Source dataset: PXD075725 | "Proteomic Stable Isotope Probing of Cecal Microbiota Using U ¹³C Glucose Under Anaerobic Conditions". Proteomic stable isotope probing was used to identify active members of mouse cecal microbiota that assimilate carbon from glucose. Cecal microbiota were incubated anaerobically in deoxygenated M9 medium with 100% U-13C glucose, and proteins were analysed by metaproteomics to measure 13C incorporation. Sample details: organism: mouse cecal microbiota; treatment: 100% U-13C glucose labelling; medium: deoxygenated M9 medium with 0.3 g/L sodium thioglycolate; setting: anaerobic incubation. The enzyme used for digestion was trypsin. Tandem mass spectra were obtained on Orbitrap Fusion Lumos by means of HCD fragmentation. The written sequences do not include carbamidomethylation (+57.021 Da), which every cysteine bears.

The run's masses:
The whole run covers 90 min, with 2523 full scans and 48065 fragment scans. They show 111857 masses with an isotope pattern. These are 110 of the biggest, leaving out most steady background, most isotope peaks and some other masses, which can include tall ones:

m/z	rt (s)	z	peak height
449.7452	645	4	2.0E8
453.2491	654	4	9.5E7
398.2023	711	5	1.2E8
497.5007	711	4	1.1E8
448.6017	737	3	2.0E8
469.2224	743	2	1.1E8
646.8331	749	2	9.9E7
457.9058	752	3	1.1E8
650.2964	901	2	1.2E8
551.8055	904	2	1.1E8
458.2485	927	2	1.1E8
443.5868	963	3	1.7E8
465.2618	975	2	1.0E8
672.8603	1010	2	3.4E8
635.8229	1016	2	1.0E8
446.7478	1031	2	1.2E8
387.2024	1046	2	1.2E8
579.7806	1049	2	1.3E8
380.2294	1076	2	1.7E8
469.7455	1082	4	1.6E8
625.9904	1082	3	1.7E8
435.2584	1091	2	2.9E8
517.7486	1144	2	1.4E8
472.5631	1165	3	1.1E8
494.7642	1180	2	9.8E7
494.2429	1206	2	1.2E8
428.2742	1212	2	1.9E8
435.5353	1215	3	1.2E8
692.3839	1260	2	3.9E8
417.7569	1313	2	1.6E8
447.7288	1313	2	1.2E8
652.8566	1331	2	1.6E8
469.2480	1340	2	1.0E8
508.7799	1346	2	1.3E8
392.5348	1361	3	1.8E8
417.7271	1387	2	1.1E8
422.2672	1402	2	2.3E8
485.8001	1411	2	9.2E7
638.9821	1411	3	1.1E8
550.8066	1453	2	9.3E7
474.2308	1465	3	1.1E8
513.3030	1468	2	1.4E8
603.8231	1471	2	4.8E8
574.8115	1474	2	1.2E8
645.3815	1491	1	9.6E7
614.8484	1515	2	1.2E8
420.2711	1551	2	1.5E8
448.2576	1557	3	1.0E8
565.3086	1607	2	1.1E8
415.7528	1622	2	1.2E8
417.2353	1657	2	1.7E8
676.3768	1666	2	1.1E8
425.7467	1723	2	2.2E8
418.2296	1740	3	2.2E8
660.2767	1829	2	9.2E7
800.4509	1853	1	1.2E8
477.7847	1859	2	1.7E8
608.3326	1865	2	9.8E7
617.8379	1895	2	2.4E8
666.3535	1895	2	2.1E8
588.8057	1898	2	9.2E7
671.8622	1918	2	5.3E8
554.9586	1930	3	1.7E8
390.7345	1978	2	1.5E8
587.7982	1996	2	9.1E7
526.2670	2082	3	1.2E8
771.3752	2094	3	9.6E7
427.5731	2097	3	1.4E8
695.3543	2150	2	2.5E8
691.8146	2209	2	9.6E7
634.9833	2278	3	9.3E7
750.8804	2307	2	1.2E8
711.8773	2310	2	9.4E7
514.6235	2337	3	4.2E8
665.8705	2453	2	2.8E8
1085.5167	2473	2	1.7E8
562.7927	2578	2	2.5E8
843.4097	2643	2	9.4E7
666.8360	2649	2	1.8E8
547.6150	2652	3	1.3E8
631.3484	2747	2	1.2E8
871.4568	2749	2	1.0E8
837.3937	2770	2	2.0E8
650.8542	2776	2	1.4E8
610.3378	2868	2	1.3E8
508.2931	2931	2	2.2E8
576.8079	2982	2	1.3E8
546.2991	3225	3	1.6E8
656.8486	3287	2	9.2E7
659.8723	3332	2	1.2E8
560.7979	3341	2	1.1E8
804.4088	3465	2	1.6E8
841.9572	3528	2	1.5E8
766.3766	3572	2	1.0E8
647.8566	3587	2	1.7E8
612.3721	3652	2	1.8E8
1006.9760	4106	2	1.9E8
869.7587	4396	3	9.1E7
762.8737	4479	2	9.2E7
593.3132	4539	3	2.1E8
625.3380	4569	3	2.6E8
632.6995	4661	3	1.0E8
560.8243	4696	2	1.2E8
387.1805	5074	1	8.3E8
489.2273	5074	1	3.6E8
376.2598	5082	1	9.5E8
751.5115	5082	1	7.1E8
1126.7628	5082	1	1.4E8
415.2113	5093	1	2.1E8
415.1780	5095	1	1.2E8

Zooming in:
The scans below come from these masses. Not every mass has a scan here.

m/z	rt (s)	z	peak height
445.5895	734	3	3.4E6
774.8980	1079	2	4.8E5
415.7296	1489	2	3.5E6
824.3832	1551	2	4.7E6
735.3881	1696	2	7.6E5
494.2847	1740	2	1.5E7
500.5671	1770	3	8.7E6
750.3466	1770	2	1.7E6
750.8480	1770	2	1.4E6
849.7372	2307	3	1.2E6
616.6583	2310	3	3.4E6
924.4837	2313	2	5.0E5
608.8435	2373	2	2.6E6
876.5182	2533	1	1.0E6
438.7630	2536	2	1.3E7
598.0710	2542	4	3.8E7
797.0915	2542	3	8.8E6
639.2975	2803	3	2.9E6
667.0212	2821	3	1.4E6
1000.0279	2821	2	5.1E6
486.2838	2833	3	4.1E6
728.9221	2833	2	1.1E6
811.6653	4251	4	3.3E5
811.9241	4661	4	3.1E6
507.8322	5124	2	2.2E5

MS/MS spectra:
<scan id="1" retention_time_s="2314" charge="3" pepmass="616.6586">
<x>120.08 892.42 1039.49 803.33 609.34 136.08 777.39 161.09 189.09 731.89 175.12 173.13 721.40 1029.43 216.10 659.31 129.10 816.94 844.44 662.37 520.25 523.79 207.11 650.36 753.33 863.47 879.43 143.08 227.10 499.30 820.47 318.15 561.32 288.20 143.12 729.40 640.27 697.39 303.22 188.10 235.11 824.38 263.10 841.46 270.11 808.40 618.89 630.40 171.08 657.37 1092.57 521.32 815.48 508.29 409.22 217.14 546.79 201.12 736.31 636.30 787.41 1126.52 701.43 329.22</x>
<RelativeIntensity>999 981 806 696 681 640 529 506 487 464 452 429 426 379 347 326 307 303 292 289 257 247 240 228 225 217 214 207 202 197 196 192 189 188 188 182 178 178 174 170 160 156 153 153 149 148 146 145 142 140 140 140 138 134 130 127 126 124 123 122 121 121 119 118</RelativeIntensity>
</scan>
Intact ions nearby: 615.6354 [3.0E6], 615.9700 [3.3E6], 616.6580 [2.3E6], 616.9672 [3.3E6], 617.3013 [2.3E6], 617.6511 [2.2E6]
Identified fragments: 175.12 y1; 659.31 y7; 787.41 y8; 609.34 y12++; 731.89 y15++; 816.94 y17++; 216.10 b2; 188.10 a2; 270.11 PGD internal; 120.08 Imm-F
Peptide call: NTGIGSTIFAVKPGDGSAR
ID confidence: likely

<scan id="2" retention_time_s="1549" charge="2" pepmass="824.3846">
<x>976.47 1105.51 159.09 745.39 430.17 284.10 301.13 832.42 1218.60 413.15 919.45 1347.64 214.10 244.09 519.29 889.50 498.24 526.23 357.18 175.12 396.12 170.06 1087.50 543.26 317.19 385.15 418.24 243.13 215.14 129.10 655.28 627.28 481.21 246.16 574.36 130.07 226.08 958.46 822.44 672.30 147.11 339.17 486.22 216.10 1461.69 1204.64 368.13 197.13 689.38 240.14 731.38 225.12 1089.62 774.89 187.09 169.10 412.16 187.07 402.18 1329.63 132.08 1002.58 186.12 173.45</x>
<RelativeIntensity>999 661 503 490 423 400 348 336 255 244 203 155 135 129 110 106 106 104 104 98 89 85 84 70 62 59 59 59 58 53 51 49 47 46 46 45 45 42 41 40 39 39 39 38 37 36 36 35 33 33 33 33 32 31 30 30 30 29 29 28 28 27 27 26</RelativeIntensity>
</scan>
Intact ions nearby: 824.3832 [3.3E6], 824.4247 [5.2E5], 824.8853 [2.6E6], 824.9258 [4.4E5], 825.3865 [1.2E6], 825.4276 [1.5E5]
Identified fragments: 175.12 y1; 246.16 y2; 317.19 y3; 418.24 y4; 519.29 y5; 745.39 y7; 832.42 y8; 919.45 y9; 976.47 y10; 1105.51 y11; 1218.60 y12; 1347.64 y13; 1461.69 y14; 301.13 b2; 430.17 b3; 543.26 b4; 672.30 b5; 958.46 y10-H2O; 1087.50 y11-H2O; 1329.63 y13-H2O; 284.10 b2-NH3; 412.16 b3-H2O; 413.15 b3-NH3; 526.23 b4-NH3; 655.28 b5-NH3; 402.18 a3; 187.07 EG internal; 215.14 EL-CO internal; 216.10 NE-CO internal; 225.12 EL-H2O internal; 226.08 NE-H2O internal; 243.13 EL internal; 244.09 NE internal; 339.17 NEL-H2O internal; 357.18 NEL internal; 486.22 NELE internal; 159.09 Imm-W
Peptide call: WNELEGSSPETTAAR
ID confidence: near certain

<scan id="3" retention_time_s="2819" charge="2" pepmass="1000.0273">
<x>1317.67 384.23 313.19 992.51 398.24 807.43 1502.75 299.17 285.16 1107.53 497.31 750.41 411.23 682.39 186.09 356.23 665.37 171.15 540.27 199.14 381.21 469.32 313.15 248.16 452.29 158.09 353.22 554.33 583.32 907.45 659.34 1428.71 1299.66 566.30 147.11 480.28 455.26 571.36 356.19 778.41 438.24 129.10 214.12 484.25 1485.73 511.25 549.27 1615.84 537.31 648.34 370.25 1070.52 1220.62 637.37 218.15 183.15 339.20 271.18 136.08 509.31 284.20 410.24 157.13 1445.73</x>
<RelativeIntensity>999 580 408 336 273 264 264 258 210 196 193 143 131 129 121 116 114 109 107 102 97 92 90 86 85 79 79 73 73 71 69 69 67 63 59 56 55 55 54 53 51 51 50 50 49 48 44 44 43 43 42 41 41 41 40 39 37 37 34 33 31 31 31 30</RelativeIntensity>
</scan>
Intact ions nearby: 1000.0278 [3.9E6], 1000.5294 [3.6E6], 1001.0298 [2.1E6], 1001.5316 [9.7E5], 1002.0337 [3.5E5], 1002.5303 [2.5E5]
Identified fragments: 147.11 y1; 248.16 y2; 411.23 y3; 540.27 y4; 750.41 y6; 807.43 y7; 992.51 y9; 1107.53 y10; 1220.62 y11; 1317.67 y12; 659.34 y12++; 1445.73 y13; 1502.75 y14; 1615.84 y15; 199.14 b2; 313.19 b3; 384.23 b4; 497.31 b5; 554.33 b6; 682.39 b7; 129.10 y1-H2O; 1299.66 y12-H2O; 1428.71 y13-NH3; 1485.73 y14-NH3; 480.28 b5-NH3; 537.31 b6-NH3; 665.37 b7-NH3; 171.15 a2; 356.23 a4; 469.32 a5; 158.09 NA-CO internal; 186.09 NA internal; 214.12 VN internal; 285.16 VNA internal; 299.17 NAL internal; 339.20 QPI internal; 356.19 NALG internal; 398.24 VNAL internal; 511.25 PIDGQ internal; 136.08 Imm-Y
Peptide call: VVNALGQPIDGQGPIEYTK
ID confidence: near certain

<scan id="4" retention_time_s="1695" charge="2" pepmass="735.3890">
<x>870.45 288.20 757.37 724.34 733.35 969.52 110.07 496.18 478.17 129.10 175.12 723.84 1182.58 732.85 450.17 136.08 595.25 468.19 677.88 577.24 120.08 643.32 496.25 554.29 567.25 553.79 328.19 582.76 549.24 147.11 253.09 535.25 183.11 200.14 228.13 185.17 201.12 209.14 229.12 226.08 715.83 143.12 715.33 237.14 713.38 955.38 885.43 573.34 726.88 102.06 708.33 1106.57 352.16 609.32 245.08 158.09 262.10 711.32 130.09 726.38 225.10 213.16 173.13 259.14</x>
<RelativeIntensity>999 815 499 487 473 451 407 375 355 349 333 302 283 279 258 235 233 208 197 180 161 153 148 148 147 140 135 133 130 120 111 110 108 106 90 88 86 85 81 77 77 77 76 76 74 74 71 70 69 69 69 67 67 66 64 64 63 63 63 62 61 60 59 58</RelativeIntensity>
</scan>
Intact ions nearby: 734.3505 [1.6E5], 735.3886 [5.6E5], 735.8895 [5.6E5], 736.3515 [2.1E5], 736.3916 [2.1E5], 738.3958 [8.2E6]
Identified fragments: 175.12 y1; 288.20 y2; 677.88 y12++; 1182.58 b11; 158.09 y1-NH3; 726.38 p-H2O++; 726.88 p-NH3++
Peptide call: DRTPSSINPVDLR
ID confidence: toss-up

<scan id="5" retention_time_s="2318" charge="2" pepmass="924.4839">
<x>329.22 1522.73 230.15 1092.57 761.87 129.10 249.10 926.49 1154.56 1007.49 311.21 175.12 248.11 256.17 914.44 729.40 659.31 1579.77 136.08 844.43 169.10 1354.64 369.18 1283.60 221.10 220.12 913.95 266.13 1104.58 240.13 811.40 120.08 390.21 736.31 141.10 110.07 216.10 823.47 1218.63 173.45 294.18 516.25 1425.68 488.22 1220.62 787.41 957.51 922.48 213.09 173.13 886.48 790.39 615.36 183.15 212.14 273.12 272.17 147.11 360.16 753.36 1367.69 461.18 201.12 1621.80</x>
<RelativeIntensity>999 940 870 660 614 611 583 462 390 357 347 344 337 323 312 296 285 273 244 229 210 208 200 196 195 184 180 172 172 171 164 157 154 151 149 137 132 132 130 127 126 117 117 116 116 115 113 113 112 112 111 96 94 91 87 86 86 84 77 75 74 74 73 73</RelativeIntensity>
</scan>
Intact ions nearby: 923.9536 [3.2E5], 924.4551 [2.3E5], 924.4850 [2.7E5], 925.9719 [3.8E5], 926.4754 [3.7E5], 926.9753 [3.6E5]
Identified fragments: 175.12 y1; 390.21 y4; 659.31 y7; 787.41 y8; 886.48 y9; 957.51 y10; 1104.58 y11; 216.10 b2; 273.12 b3; 488.22 y5-NH3; 369.18 b4-NH3; 120.08 Imm-F
Peptide call: NTGIGSTIFAVKPGDGSAR
ID confidence: very likely

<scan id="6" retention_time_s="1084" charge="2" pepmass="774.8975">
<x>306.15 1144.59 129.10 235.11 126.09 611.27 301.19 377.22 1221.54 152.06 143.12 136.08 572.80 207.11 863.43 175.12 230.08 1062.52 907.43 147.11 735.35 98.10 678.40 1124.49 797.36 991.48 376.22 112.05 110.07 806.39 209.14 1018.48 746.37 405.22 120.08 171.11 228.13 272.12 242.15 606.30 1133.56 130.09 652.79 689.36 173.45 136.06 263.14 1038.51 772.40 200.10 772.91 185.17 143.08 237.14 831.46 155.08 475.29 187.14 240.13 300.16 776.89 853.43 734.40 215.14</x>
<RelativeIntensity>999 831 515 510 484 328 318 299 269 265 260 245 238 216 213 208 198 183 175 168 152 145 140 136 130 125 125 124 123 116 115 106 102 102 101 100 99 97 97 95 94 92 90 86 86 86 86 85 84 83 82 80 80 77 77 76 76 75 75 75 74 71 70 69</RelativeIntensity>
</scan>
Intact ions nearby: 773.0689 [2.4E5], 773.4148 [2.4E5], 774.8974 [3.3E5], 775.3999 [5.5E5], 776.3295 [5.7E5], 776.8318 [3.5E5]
Identified fragments: 147.11 y1; 475.29 y4; 831.46 y8; 1144.59 y11; 572.80 y11++; 235.11 b2; 306.15 b3; 405.22 b4; 129.10 y1-H2O; 130.09 y1-NH3; 207.11 a2; 377.22 a4; 242.15 AAV internal; 300.16 EVA internal; 136.08 Imm-Y
Peptide call: YAAVPSEVAADEAKK
ID confidence: very likely

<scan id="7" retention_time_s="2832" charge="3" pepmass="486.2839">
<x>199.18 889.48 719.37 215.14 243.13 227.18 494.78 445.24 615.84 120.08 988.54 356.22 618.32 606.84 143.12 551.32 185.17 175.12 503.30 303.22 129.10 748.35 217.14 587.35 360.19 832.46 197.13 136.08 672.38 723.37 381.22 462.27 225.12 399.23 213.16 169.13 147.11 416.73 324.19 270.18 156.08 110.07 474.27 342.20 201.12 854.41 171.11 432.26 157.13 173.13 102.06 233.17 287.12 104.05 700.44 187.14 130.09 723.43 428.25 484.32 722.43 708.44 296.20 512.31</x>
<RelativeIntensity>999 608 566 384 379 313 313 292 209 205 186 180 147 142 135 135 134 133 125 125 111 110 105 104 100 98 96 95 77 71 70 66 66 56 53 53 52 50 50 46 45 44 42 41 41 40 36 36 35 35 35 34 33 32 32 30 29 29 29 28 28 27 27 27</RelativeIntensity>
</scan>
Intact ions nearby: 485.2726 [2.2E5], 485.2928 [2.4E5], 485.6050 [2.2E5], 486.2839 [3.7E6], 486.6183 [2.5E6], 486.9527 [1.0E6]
Identified fragments: 175.12 y1; 303.22 y2; 432.26 y3; 503.30 y4; 618.32 y5; 719.37 y6; 360.19 y6++; 832.46 y7; 416.73 y7++; 889.48 y8; 445.24 y8++; 988.54 y9; 494.78 y9++; 551.32 y10++; 615.84 y11++; 672.38 y12++; 227.18 b2; 356.22 b3; 606.84 y11-H2O++; 199.18 a2; 143.12 GI-CO internal; 171.11 GI internal; 185.17 LV-CO internal; 187.14 IT-CO internal; 197.13 IT-H2O internal; 213.16 LV internal; 215.14 IT internal; 225.12 LE-H2O internal; 243.13 LE internal; 270.18 LVG internal; 324.19 ELV-H2O internal; 342.20 ELV internal; 399.23 ELVG internal; 102.06 Imm-E
Peptide call: LLELVGITDAEKR
ID confidence: near certain

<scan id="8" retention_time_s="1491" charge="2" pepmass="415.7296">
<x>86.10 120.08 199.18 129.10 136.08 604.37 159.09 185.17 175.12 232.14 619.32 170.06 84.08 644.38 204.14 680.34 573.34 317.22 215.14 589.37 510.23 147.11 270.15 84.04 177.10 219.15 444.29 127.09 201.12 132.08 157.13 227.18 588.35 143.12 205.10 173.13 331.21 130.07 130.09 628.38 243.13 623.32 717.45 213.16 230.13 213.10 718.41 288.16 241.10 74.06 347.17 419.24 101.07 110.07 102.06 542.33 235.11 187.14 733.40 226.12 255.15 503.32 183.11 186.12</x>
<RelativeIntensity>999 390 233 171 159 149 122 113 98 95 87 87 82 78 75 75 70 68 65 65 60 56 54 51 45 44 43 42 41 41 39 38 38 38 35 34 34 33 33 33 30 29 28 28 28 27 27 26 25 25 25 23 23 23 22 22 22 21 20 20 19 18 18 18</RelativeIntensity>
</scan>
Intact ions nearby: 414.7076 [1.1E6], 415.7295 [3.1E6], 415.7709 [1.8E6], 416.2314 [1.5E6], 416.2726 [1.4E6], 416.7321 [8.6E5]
Identified fragments: 175.12 y1; 331.21 y3; 444.29 y4; 573.34 y5; 644.38 y6; 230.13 a2; 84.04 Imm-E-H2O; 86.10 Imm-L/I; 102.06 Imm-E; 159.09 Imm-W
Peptide call: WAEIGVR
ID confidence: likely

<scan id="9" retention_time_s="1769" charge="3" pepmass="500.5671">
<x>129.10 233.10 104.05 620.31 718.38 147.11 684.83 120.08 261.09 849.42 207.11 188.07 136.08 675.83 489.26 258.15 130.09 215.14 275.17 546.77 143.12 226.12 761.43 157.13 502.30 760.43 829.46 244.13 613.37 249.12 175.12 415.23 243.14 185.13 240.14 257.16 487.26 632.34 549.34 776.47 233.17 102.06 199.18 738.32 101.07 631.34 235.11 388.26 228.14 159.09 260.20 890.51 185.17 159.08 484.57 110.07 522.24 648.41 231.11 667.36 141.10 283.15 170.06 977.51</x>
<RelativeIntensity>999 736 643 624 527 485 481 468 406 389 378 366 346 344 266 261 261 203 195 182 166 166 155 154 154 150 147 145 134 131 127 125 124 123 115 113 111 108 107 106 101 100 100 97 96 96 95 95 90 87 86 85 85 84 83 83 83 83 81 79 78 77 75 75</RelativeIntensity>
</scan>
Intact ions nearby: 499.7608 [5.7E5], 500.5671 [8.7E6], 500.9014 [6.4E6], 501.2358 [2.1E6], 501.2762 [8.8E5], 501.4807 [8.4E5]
Identified fragments: 147.11 y1; 275.17 y2; 388.26 y3; 502.30 y4; 631.34 y5; 718.38 y6; 849.42 y7; 977.51 y8; 489.26 y8++; 546.77 y9++; 620.31 y10++; 684.83 y11++; 261.09 b2; 129.10 y1-H2O; 130.09 y1-NH3; 257.16 y2-H2O; 258.15 y2-NH3; 675.83 y11-H2O++; 233.10 a2; 228.14 NL internal; 244.13 DK internal; 522.24 FDKM internal; 101.07 Imm-Q; 102.06 Imm-E; 104.05 Imm-M; 120.08 Imm-F
Peptide call: MEFDKMSENLQK
ID confidence: near certain

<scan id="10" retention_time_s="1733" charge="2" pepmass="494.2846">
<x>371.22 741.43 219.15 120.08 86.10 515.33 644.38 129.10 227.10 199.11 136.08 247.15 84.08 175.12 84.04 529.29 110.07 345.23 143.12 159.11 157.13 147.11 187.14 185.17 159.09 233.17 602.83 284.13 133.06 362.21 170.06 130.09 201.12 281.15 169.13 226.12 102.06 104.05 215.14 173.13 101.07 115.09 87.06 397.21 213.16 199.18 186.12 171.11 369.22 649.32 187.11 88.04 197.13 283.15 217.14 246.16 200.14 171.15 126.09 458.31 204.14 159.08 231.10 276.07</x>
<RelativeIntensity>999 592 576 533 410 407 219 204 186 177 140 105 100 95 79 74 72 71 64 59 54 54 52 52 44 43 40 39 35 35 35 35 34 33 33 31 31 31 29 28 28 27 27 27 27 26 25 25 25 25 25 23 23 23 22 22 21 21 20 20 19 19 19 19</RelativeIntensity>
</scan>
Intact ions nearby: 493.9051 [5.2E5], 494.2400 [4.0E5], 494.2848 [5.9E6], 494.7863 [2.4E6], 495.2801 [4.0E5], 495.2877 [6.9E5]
Identified fragments: 175.12 y1; 246.16 y2; 345.23 y3; 458.31 y4; 515.33 y5; 644.38 y6; 741.43 y7; 371.22 y7++; 247.15 b2; 362.21 y7-H2O++; 219.15 a2; 143.12 GI-CO internal; 169.13 VP-CO internal; 171.11 GI internal; 185.17 IV-CO internal; 197.13 VP internal; 199.11 PE-CO internal; 213.16 IV internal; 227.10 PE internal; 284.13 PEG internal; 397.21 PEGI internal; 84.04 Imm-E-H2O; 86.10 Imm-L/I; 102.06 Imm-E; 120.08 Imm-F
Peptide call: FVPEGIVAR
ID confidence: near certain

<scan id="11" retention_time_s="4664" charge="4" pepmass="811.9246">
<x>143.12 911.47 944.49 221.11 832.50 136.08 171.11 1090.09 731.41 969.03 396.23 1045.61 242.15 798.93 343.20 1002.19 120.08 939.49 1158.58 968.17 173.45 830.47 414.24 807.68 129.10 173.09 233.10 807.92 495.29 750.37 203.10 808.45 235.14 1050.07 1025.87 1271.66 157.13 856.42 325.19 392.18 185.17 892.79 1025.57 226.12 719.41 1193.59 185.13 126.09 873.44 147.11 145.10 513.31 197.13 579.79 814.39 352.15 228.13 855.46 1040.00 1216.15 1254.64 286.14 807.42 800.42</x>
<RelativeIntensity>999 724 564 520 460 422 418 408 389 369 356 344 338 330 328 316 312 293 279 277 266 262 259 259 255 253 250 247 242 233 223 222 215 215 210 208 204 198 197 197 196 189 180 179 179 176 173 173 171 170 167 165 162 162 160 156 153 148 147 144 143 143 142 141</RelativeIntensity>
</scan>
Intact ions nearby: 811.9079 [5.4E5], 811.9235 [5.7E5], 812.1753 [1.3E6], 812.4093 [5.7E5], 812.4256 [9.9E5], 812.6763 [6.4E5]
Identified fragments: 147.11 y1; 719.41 y6; 832.50 y7; 1045.61 y9; 1050.07 y19++; 1216.15 y23++; 911.47 y26+++; 944.49 y27+++; 968.17 y28+++; 171.11 b2; 242.15 b3; 343.20 b4; 414.24 b5; 513.31 b6; 814.39 b9; 129.10 y1-H2O; 807.92 y15-NH3++; 1271.66 y24-H2O++; 325.19 b4-H2O; 396.23 b5-H2O; 495.29 b6-H2O; 1254.64 b26-H2O++; 143.12 a2; 807.68 p-NH3++++; 145.10 AT-CO internal; 157.13 LA-CO internal; 173.09 AT internal; 185.13 LA internal; 228.13 LN internal; 120.08 Imm-F
Peptide call: GLATAVGDEGGFAPKLEGTEDALNVIMEAIKK
ID confidence: very likely

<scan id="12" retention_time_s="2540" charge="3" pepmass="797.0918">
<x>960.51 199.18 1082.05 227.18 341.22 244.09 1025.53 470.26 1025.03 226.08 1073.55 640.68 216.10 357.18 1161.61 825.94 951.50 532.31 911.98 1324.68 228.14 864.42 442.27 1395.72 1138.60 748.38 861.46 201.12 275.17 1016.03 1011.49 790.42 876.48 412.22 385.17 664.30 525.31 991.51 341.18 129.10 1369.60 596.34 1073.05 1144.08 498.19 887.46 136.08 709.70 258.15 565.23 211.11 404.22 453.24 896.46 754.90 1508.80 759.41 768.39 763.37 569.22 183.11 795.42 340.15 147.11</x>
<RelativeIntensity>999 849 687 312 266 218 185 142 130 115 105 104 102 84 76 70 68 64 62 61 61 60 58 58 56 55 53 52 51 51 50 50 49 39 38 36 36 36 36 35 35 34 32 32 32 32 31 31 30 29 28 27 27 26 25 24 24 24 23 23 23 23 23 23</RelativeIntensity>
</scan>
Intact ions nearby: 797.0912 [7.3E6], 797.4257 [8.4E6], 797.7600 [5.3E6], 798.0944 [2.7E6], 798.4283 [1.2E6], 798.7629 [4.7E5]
Identified fragments: 147.11 y1; 275.17 y2; 404.22 y3; 532.31 y4; 748.38 y6; 876.48 y7; 991.51 y8; 1161.61 y10; 1324.68 y11; 1395.72 y12; 1508.80 y13; 754.90 y13++; 790.42 y14++; 825.94 y15++; 861.46 y16++; 911.98 y17++; 960.51 y18++; 1025.03 y19++; 1082.05 y20++; 1138.60 y21++; 227.18 b2; 341.22 b3; 470.26 b4; 129.10 y1-H2O; 258.15 y2-NH3; 951.50 y18-H2O++; 1016.03 y19-H2O++; 1073.05 y20-H2O++; 1073.55 y20-NH3++; 453.24 b4-NH3; 199.18 a2; 442.27 a4; 216.10 NE-CO internal; 226.08 NE-H2O internal; 228.14 IN internal; 244.09 NE internal; 341.18 PTAA internal; 357.18 INE internal; 412.22 PTAAA internal; 525.31 PTAAAL internal; 136.08 Imm-Y; 1025.53 y19++ iso1
Peptide call: IINEPTAAALAYGIDKTDKEQK
ID confidence: near certain

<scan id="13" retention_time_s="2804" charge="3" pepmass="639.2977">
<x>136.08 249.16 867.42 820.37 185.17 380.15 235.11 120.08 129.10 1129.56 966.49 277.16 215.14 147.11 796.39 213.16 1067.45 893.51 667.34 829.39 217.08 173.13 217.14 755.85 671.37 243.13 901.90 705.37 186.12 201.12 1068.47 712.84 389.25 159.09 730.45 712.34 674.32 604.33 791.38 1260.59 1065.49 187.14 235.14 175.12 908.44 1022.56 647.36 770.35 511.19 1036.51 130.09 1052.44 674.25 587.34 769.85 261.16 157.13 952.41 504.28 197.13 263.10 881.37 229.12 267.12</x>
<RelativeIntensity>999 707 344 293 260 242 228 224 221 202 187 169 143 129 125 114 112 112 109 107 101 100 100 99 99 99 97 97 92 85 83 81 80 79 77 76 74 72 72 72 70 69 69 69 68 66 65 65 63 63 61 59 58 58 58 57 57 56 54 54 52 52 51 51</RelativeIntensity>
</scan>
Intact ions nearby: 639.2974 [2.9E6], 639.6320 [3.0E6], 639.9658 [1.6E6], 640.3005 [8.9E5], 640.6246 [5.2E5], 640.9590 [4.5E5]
Identified fragments: 147.11 y1; 261.16 y2; 389.25 y3; 504.28 y4; 667.34 y5; 796.39 y6; 867.42 y7; 966.49 y8; 1129.56 y9; 1260.59 y10; 712.34 y11++; 769.85 y12++; 820.37 y13++; 901.90 y14++; 277.16 b2; 129.10 y1-H2O; 130.09 y1-NH3; 249.16 a2; 217.08 TD internal; 380.15 YTD internal; 511.19 TDYM internal; 136.08 Imm-Y; 712.84 y11++ iso1; 770.35 y12++ iso1
Peptide call: IYTDYMYVAEYDKNK
ID confidence: near certain

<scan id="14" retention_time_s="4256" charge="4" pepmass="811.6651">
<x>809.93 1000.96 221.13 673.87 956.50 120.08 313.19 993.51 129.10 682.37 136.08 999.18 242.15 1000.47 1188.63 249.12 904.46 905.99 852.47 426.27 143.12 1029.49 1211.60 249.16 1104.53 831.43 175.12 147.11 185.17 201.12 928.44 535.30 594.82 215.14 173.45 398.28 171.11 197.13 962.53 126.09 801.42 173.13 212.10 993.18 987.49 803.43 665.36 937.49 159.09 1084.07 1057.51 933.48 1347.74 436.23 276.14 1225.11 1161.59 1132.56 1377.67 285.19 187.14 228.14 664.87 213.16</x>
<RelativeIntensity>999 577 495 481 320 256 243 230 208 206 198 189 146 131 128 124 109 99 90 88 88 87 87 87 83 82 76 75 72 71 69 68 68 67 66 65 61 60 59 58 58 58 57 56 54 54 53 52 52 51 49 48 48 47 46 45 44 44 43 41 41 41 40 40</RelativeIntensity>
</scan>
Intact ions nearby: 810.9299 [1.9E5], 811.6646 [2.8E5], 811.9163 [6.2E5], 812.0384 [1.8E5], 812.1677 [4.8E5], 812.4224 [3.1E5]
Identified fragments: 175.12 y1; 436.23 y3; 535.30 y4; 682.37 y5; 852.47 y7; 905.99 y15++; 962.53 y16++; 1084.07 y18++; 904.46 y23+++; 937.49 y24+++; 956.50 y25+++; 999.18 y26+++; 249.12 b2; 933.48 b16++; 1132.56 b20++; 1225.11 b22++; 221.13 a2; 120.08 Imm-F; 136.08 Imm-Y
Peptide call: TFQGVTEDAKNEIYLRPETAQGIFVNFR
ID confidence: near certain

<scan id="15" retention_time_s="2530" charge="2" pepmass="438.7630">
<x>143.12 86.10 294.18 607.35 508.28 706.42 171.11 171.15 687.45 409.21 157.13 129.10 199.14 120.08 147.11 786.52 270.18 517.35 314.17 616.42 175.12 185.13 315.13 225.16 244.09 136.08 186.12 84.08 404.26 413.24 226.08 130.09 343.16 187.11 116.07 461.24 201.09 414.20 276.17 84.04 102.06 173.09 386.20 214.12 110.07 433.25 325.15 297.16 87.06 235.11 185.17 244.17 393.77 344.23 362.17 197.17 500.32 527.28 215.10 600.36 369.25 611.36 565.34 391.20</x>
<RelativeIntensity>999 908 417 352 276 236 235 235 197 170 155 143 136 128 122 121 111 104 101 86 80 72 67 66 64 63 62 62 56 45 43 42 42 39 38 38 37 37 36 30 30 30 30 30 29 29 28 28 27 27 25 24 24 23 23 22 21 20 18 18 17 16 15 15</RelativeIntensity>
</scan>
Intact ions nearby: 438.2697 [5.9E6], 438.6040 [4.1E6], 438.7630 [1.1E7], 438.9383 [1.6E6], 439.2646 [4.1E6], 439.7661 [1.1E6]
Identified fragments: 147.11 y1; 294.18 y2; 409.21 y3; 508.28 y4; 607.35 y5; 706.42 y6; 171.11 b2; 270.18 b3; 369.25 b4; 129.10 y1-H2O; 130.09 y1-NH3; 276.17 y2-H2O; 391.20 y3-H2O; 565.34 b6-H2O; 143.12 a2; 171.15 VV-CO internal; 187.11 VD-CO internal; 199.14 VV internal; 215.10 VD internal; 362.17 VDF internal; 413.24 VVVD internal; 461.24 VVDF internal; 84.08 Imm-K-NH3; 86.10 Imm-L/I; 120.08 Imm-F
Peptide call: GLVVVDFK
ID confidence: near certain
Likely interfering peptide: LAENVVAVLTKR, charge 3, m/z 438.27; its peaks: 175.12 y1; 185.13 b2; 314.17 b3; 404.26 y3; 517.35 y4; 527.28 b5; 616.42 y5; 687.45 y6; 786.52 y7

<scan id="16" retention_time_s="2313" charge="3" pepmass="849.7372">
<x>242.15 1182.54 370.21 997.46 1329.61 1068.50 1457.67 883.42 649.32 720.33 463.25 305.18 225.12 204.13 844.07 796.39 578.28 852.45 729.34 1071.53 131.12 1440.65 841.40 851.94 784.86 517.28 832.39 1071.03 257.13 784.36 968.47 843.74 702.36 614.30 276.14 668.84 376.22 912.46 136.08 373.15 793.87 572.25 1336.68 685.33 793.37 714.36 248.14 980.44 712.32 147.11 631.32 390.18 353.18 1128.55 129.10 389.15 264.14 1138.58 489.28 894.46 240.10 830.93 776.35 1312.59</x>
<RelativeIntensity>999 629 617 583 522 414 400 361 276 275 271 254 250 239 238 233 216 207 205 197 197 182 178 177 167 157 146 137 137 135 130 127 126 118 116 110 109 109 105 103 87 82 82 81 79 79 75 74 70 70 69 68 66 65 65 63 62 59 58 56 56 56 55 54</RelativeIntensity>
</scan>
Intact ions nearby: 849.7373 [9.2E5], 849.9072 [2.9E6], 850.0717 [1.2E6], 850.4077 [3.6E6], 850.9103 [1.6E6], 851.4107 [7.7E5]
Identified fragments: -
Peptide call: not identified

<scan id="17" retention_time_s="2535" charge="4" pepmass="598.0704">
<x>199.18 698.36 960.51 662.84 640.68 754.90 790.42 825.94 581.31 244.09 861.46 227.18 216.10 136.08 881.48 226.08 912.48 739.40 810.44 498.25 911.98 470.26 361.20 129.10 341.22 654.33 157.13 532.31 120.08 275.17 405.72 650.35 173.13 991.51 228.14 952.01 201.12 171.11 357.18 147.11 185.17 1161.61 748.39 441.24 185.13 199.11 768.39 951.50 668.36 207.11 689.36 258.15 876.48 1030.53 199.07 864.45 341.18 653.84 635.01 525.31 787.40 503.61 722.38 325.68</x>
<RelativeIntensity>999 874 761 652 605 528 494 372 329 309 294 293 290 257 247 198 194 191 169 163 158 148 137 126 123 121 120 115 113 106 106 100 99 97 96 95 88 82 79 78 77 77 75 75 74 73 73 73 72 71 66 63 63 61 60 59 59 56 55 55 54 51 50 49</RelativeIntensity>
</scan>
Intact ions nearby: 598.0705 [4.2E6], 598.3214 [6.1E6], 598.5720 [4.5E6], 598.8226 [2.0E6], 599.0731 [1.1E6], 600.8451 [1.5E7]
The same neutral mass as scan 12, in a different charge state and at about the same time. Shared peaks include that scan's y8, y10, y13++, y14++, y15++, y16++, y17++ and y18++.
Identified fragments: 147.11 y1; 275.17 y2; 532.31 y4; 748.39 y6; 876.48 y7; 991.51 y8; 1161.61 y10; 581.31 y10++; 662.84 y11++; 698.36 y12++; 754.90 y13++; 503.61 y13+++; 790.42 y14++; 825.94 y15++; 861.46 y16++; 911.98 y17++; 960.51 y18++; 640.68 y18+++; 227.18 b2; 341.22 b3; 470.26 b4; 668.36 b6; 739.40 b7; 810.44 b8; 881.48 b9; 129.10 y1-H2O; 258.15 y2-NH3; 653.84 y11-H2O++; 654.33 y11-NH3++; 689.36 y12-H2O++; 951.50 y18-H2O++; 952.01 y18-NH3++; 650.35 b6-H2O; 722.38 b7-NH3; 864.45 b9-NH3; 199.18 a2; 157.13 AL-CO internal; 171.11 GI internal; 185.13 AL internal; 199.11 PT internal; 216.10 NE-CO internal; 226.08 NE-H2O internal; 228.14 IN internal; 244.09 NE internal; 341.18 PTAA internal; 357.18 INE internal; 525.31 PTAAAL internal; 136.08 Imm-Y; 912.48 y17++ iso1
Peptide call: IINEPTAAALAYGIDKTDKEQK
ID confidence: near certain

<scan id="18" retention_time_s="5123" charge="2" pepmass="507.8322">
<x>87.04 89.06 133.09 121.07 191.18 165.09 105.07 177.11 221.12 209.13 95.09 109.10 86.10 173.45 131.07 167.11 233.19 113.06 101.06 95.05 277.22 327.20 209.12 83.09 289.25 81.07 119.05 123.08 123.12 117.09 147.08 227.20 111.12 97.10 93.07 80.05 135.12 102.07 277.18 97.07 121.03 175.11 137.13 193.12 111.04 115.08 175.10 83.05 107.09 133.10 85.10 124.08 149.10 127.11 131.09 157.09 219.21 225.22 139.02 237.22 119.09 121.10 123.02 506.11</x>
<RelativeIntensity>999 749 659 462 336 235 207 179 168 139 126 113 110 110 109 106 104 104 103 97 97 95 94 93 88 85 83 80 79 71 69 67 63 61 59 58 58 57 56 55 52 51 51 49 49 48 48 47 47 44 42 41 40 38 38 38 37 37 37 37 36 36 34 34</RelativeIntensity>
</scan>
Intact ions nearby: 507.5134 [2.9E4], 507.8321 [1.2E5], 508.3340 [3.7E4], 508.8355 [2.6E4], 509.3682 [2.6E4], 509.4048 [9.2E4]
Identified fragments: -
Peptide call: no peptide assigned

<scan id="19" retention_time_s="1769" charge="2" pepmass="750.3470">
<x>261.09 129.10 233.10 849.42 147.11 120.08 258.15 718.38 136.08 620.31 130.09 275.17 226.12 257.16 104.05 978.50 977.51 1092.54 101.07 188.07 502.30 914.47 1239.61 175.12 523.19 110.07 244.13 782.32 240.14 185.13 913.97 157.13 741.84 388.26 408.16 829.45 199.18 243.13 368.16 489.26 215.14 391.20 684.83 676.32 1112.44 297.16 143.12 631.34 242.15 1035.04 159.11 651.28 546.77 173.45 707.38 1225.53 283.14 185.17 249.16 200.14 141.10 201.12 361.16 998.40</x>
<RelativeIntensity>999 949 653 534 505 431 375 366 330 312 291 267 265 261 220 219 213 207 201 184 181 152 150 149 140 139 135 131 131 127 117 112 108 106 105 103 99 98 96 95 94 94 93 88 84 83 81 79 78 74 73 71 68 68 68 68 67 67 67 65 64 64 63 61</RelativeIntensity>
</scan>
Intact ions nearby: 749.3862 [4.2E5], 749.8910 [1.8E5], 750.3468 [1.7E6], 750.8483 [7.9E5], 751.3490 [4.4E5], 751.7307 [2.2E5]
The same neutral mass as scan 9, in a different charge state and at about the same time. Shared peaks include that scan's y5, y6, y7, y8, y8++, y9++, y10++ and y11++.
Identified fragments: 147.11 y1; 275.17 y2; 388.26 y3; 502.30 y4; 631.34 y5; 718.38 y6; 849.42 y7; 977.51 y8; 489.26 y8++; 1092.54 y9; 546.77 y9++; 1239.61 y10; 620.31 y10++; 684.83 y11++; 261.09 b2; 408.16 b3; 523.19 b4; 651.28 b5; 782.32 b6; 998.40 b8; 1112.44 b9; 1225.53 b10; 129.10 y1-H2O; 130.09 y1-NH3; 257.16 y2-H2O; 258.15 y2-NH3; 233.10 a2; 741.84 p-NH3++; 242.15 LQ internal; 244.13 DK internal; 391.20 FDK internal; 101.07 Imm-Q; 104.05 Imm-M; 120.08 Imm-F
Peptide call: MEFDKMSENLQK
ID confidence: near certain

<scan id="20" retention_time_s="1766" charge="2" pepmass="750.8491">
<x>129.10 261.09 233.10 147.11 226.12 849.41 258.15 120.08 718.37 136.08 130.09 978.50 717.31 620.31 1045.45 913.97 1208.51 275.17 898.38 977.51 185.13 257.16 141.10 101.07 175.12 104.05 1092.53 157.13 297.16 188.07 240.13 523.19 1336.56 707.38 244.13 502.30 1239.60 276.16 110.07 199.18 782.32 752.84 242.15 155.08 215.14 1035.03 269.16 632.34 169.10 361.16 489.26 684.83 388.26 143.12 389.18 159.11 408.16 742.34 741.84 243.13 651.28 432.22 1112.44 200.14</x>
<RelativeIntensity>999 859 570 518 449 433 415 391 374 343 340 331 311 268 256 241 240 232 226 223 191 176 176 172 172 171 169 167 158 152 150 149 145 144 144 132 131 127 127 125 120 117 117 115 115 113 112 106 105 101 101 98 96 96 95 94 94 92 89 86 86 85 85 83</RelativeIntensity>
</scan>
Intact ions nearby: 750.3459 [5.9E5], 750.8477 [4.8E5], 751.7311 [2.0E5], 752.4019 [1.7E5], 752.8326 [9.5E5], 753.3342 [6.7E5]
Identified fragments: 147.11 y1; 275.17 y2; 388.26 y3; 502.30 y4; 718.37 y6; 849.41 y7; 977.51 y8; 489.26 y8++; 1092.53 y9; 1239.60 y10; 620.31 y10++; 684.83 y11++; 261.09 b2; 408.16 b3; 523.19 b4; 651.28 b5; 782.32 b6; 1112.44 b9; 129.10 y1-H2O; 130.09 y1-NH3; 257.16 y2-H2O; 258.15 y2-NH3; 1208.51 b10-NH3; 1336.56 b11-NH3; 233.10 a2; 741.84 p-NH3++; 242.15 LQ internal; 244.13 DK internal; 101.07 Imm-Q; 104.05 Imm-M; 120.08 Imm-F; 742.34 p-NH3++ iso1
Peptide call: MEFDKMSENLQK selected as M+1
ID confidence: near certain

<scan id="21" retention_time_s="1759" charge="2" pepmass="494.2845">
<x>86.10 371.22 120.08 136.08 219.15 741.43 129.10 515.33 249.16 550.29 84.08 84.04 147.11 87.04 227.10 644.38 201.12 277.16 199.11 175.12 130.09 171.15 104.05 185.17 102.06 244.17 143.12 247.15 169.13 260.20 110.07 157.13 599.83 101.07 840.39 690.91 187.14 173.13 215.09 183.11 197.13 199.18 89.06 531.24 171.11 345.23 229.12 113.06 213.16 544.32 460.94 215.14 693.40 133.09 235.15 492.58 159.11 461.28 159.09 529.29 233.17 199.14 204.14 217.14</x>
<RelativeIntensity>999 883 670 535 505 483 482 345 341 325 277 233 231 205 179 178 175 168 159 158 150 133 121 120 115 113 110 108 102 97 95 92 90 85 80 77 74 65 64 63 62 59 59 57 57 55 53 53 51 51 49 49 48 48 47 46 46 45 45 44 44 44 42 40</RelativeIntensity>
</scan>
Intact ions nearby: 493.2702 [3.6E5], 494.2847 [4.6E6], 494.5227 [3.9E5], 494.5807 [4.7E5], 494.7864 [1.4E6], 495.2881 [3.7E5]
Same precursor as scan 10 and at about the same time. Shared peaks include that scan's b2, y1, y3, y5, y6, y7 and y7++.
Identified fragments: 175.12 y1; 345.23 y3; 515.33 y5; 644.38 y6; 741.43 y7; 371.22 y7++; 247.15 b2; 219.15 a2; 143.12 GI-CO internal; 169.13 VP-CO internal; 171.11 GI internal; 185.17 IV-CO internal; 197.13 VP internal; 199.11 PE-CO internal; 213.16 IV internal; 227.10 PE internal; 84.04 Imm-E-H2O; 86.10 Imm-L/I; 102.06 Imm-E; 120.08 Imm-F
Peptide call: FVPEGIVAR
ID confidence: near certain

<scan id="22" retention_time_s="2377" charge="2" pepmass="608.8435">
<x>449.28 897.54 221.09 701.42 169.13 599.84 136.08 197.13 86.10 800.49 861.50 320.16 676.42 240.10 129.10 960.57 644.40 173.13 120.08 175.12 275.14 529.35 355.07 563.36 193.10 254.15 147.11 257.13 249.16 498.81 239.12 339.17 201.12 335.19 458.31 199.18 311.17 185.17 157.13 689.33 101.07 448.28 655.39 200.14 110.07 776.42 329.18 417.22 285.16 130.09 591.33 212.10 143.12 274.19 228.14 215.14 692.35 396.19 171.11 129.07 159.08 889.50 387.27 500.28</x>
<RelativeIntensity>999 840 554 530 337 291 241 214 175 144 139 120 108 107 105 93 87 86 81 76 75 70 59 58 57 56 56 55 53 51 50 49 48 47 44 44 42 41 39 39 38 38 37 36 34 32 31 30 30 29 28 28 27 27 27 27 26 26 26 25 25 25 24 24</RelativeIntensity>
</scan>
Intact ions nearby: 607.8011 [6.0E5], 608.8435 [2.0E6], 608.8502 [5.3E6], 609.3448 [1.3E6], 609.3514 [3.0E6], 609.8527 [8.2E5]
Identified fragments: 175.12 y1; 274.19 y2; 387.27 y3; 458.31 y4; 529.35 y5; 676.42 y6; 861.50 y8; 960.57 y9; 257.13 b2; 239.12 b2-H2O; 240.10 b2-NH3; 339.17 b3-NH3; 396.19 b4-NH3; 101.07 a1; 599.84 p-H2O++; 285.16 QVG internal; 86.10 Imm-L/I; 120.08 Imm-F
Peptide call: QQVGQFAALVR
ID confidence: near certain
Likely interfering peptide: YGVPVGPVLSTK, charge 2, m/z 608.85; its peaks: 147.11 y1; 221.09 b2; 320.16 b3; 335.19 y3; 417.22 b4; 448.28 y4; 644.40 y6; 701.42 y7; 800.49 y8; 897.54 y9

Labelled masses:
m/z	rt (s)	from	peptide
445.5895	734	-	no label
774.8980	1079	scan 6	YAAVPSEVAADEAKK
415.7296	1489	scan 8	WAEIGVR (uncertain)
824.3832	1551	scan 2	WNELEGSSPETTAAR
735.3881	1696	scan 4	DRTPSSINPVDLR (uncertain)
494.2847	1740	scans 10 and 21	FVPEGIVAR
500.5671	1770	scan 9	MEFDKMSENLQK
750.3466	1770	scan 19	MEFDKMSENLQK
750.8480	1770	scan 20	MEFDKMSENLQK selected as M+1
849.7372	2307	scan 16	no label
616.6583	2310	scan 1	NTGIGSTIFAVKPGDGSAR (uncertain)
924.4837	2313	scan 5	NTGIGSTIFAVKPGDGSAR
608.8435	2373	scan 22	QQVGQFAALVR
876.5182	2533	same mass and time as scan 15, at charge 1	GLVVVDFK
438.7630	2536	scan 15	GLVVVDFK
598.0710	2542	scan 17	IINEPTAAALAYGIDKTDKEQK
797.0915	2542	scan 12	IINEPTAAALAYGIDKTDKEQK
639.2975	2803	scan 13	IYTDYMYVAEYDKNK
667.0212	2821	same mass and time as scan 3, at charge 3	VVNALGQPIDGQGPIEYTK
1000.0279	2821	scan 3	VVNALGQPIDGQGPIEYTK
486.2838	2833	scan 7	LLELVGITDAEKR
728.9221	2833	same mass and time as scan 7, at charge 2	LLELVGITDAEKR
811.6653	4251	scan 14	TFQGVTEDAKNEIYLRPETAQGIFVNFR
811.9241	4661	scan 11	GLATAVGDEGGFAPKLEGTEDALNVIMEAIKK
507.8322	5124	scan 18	no label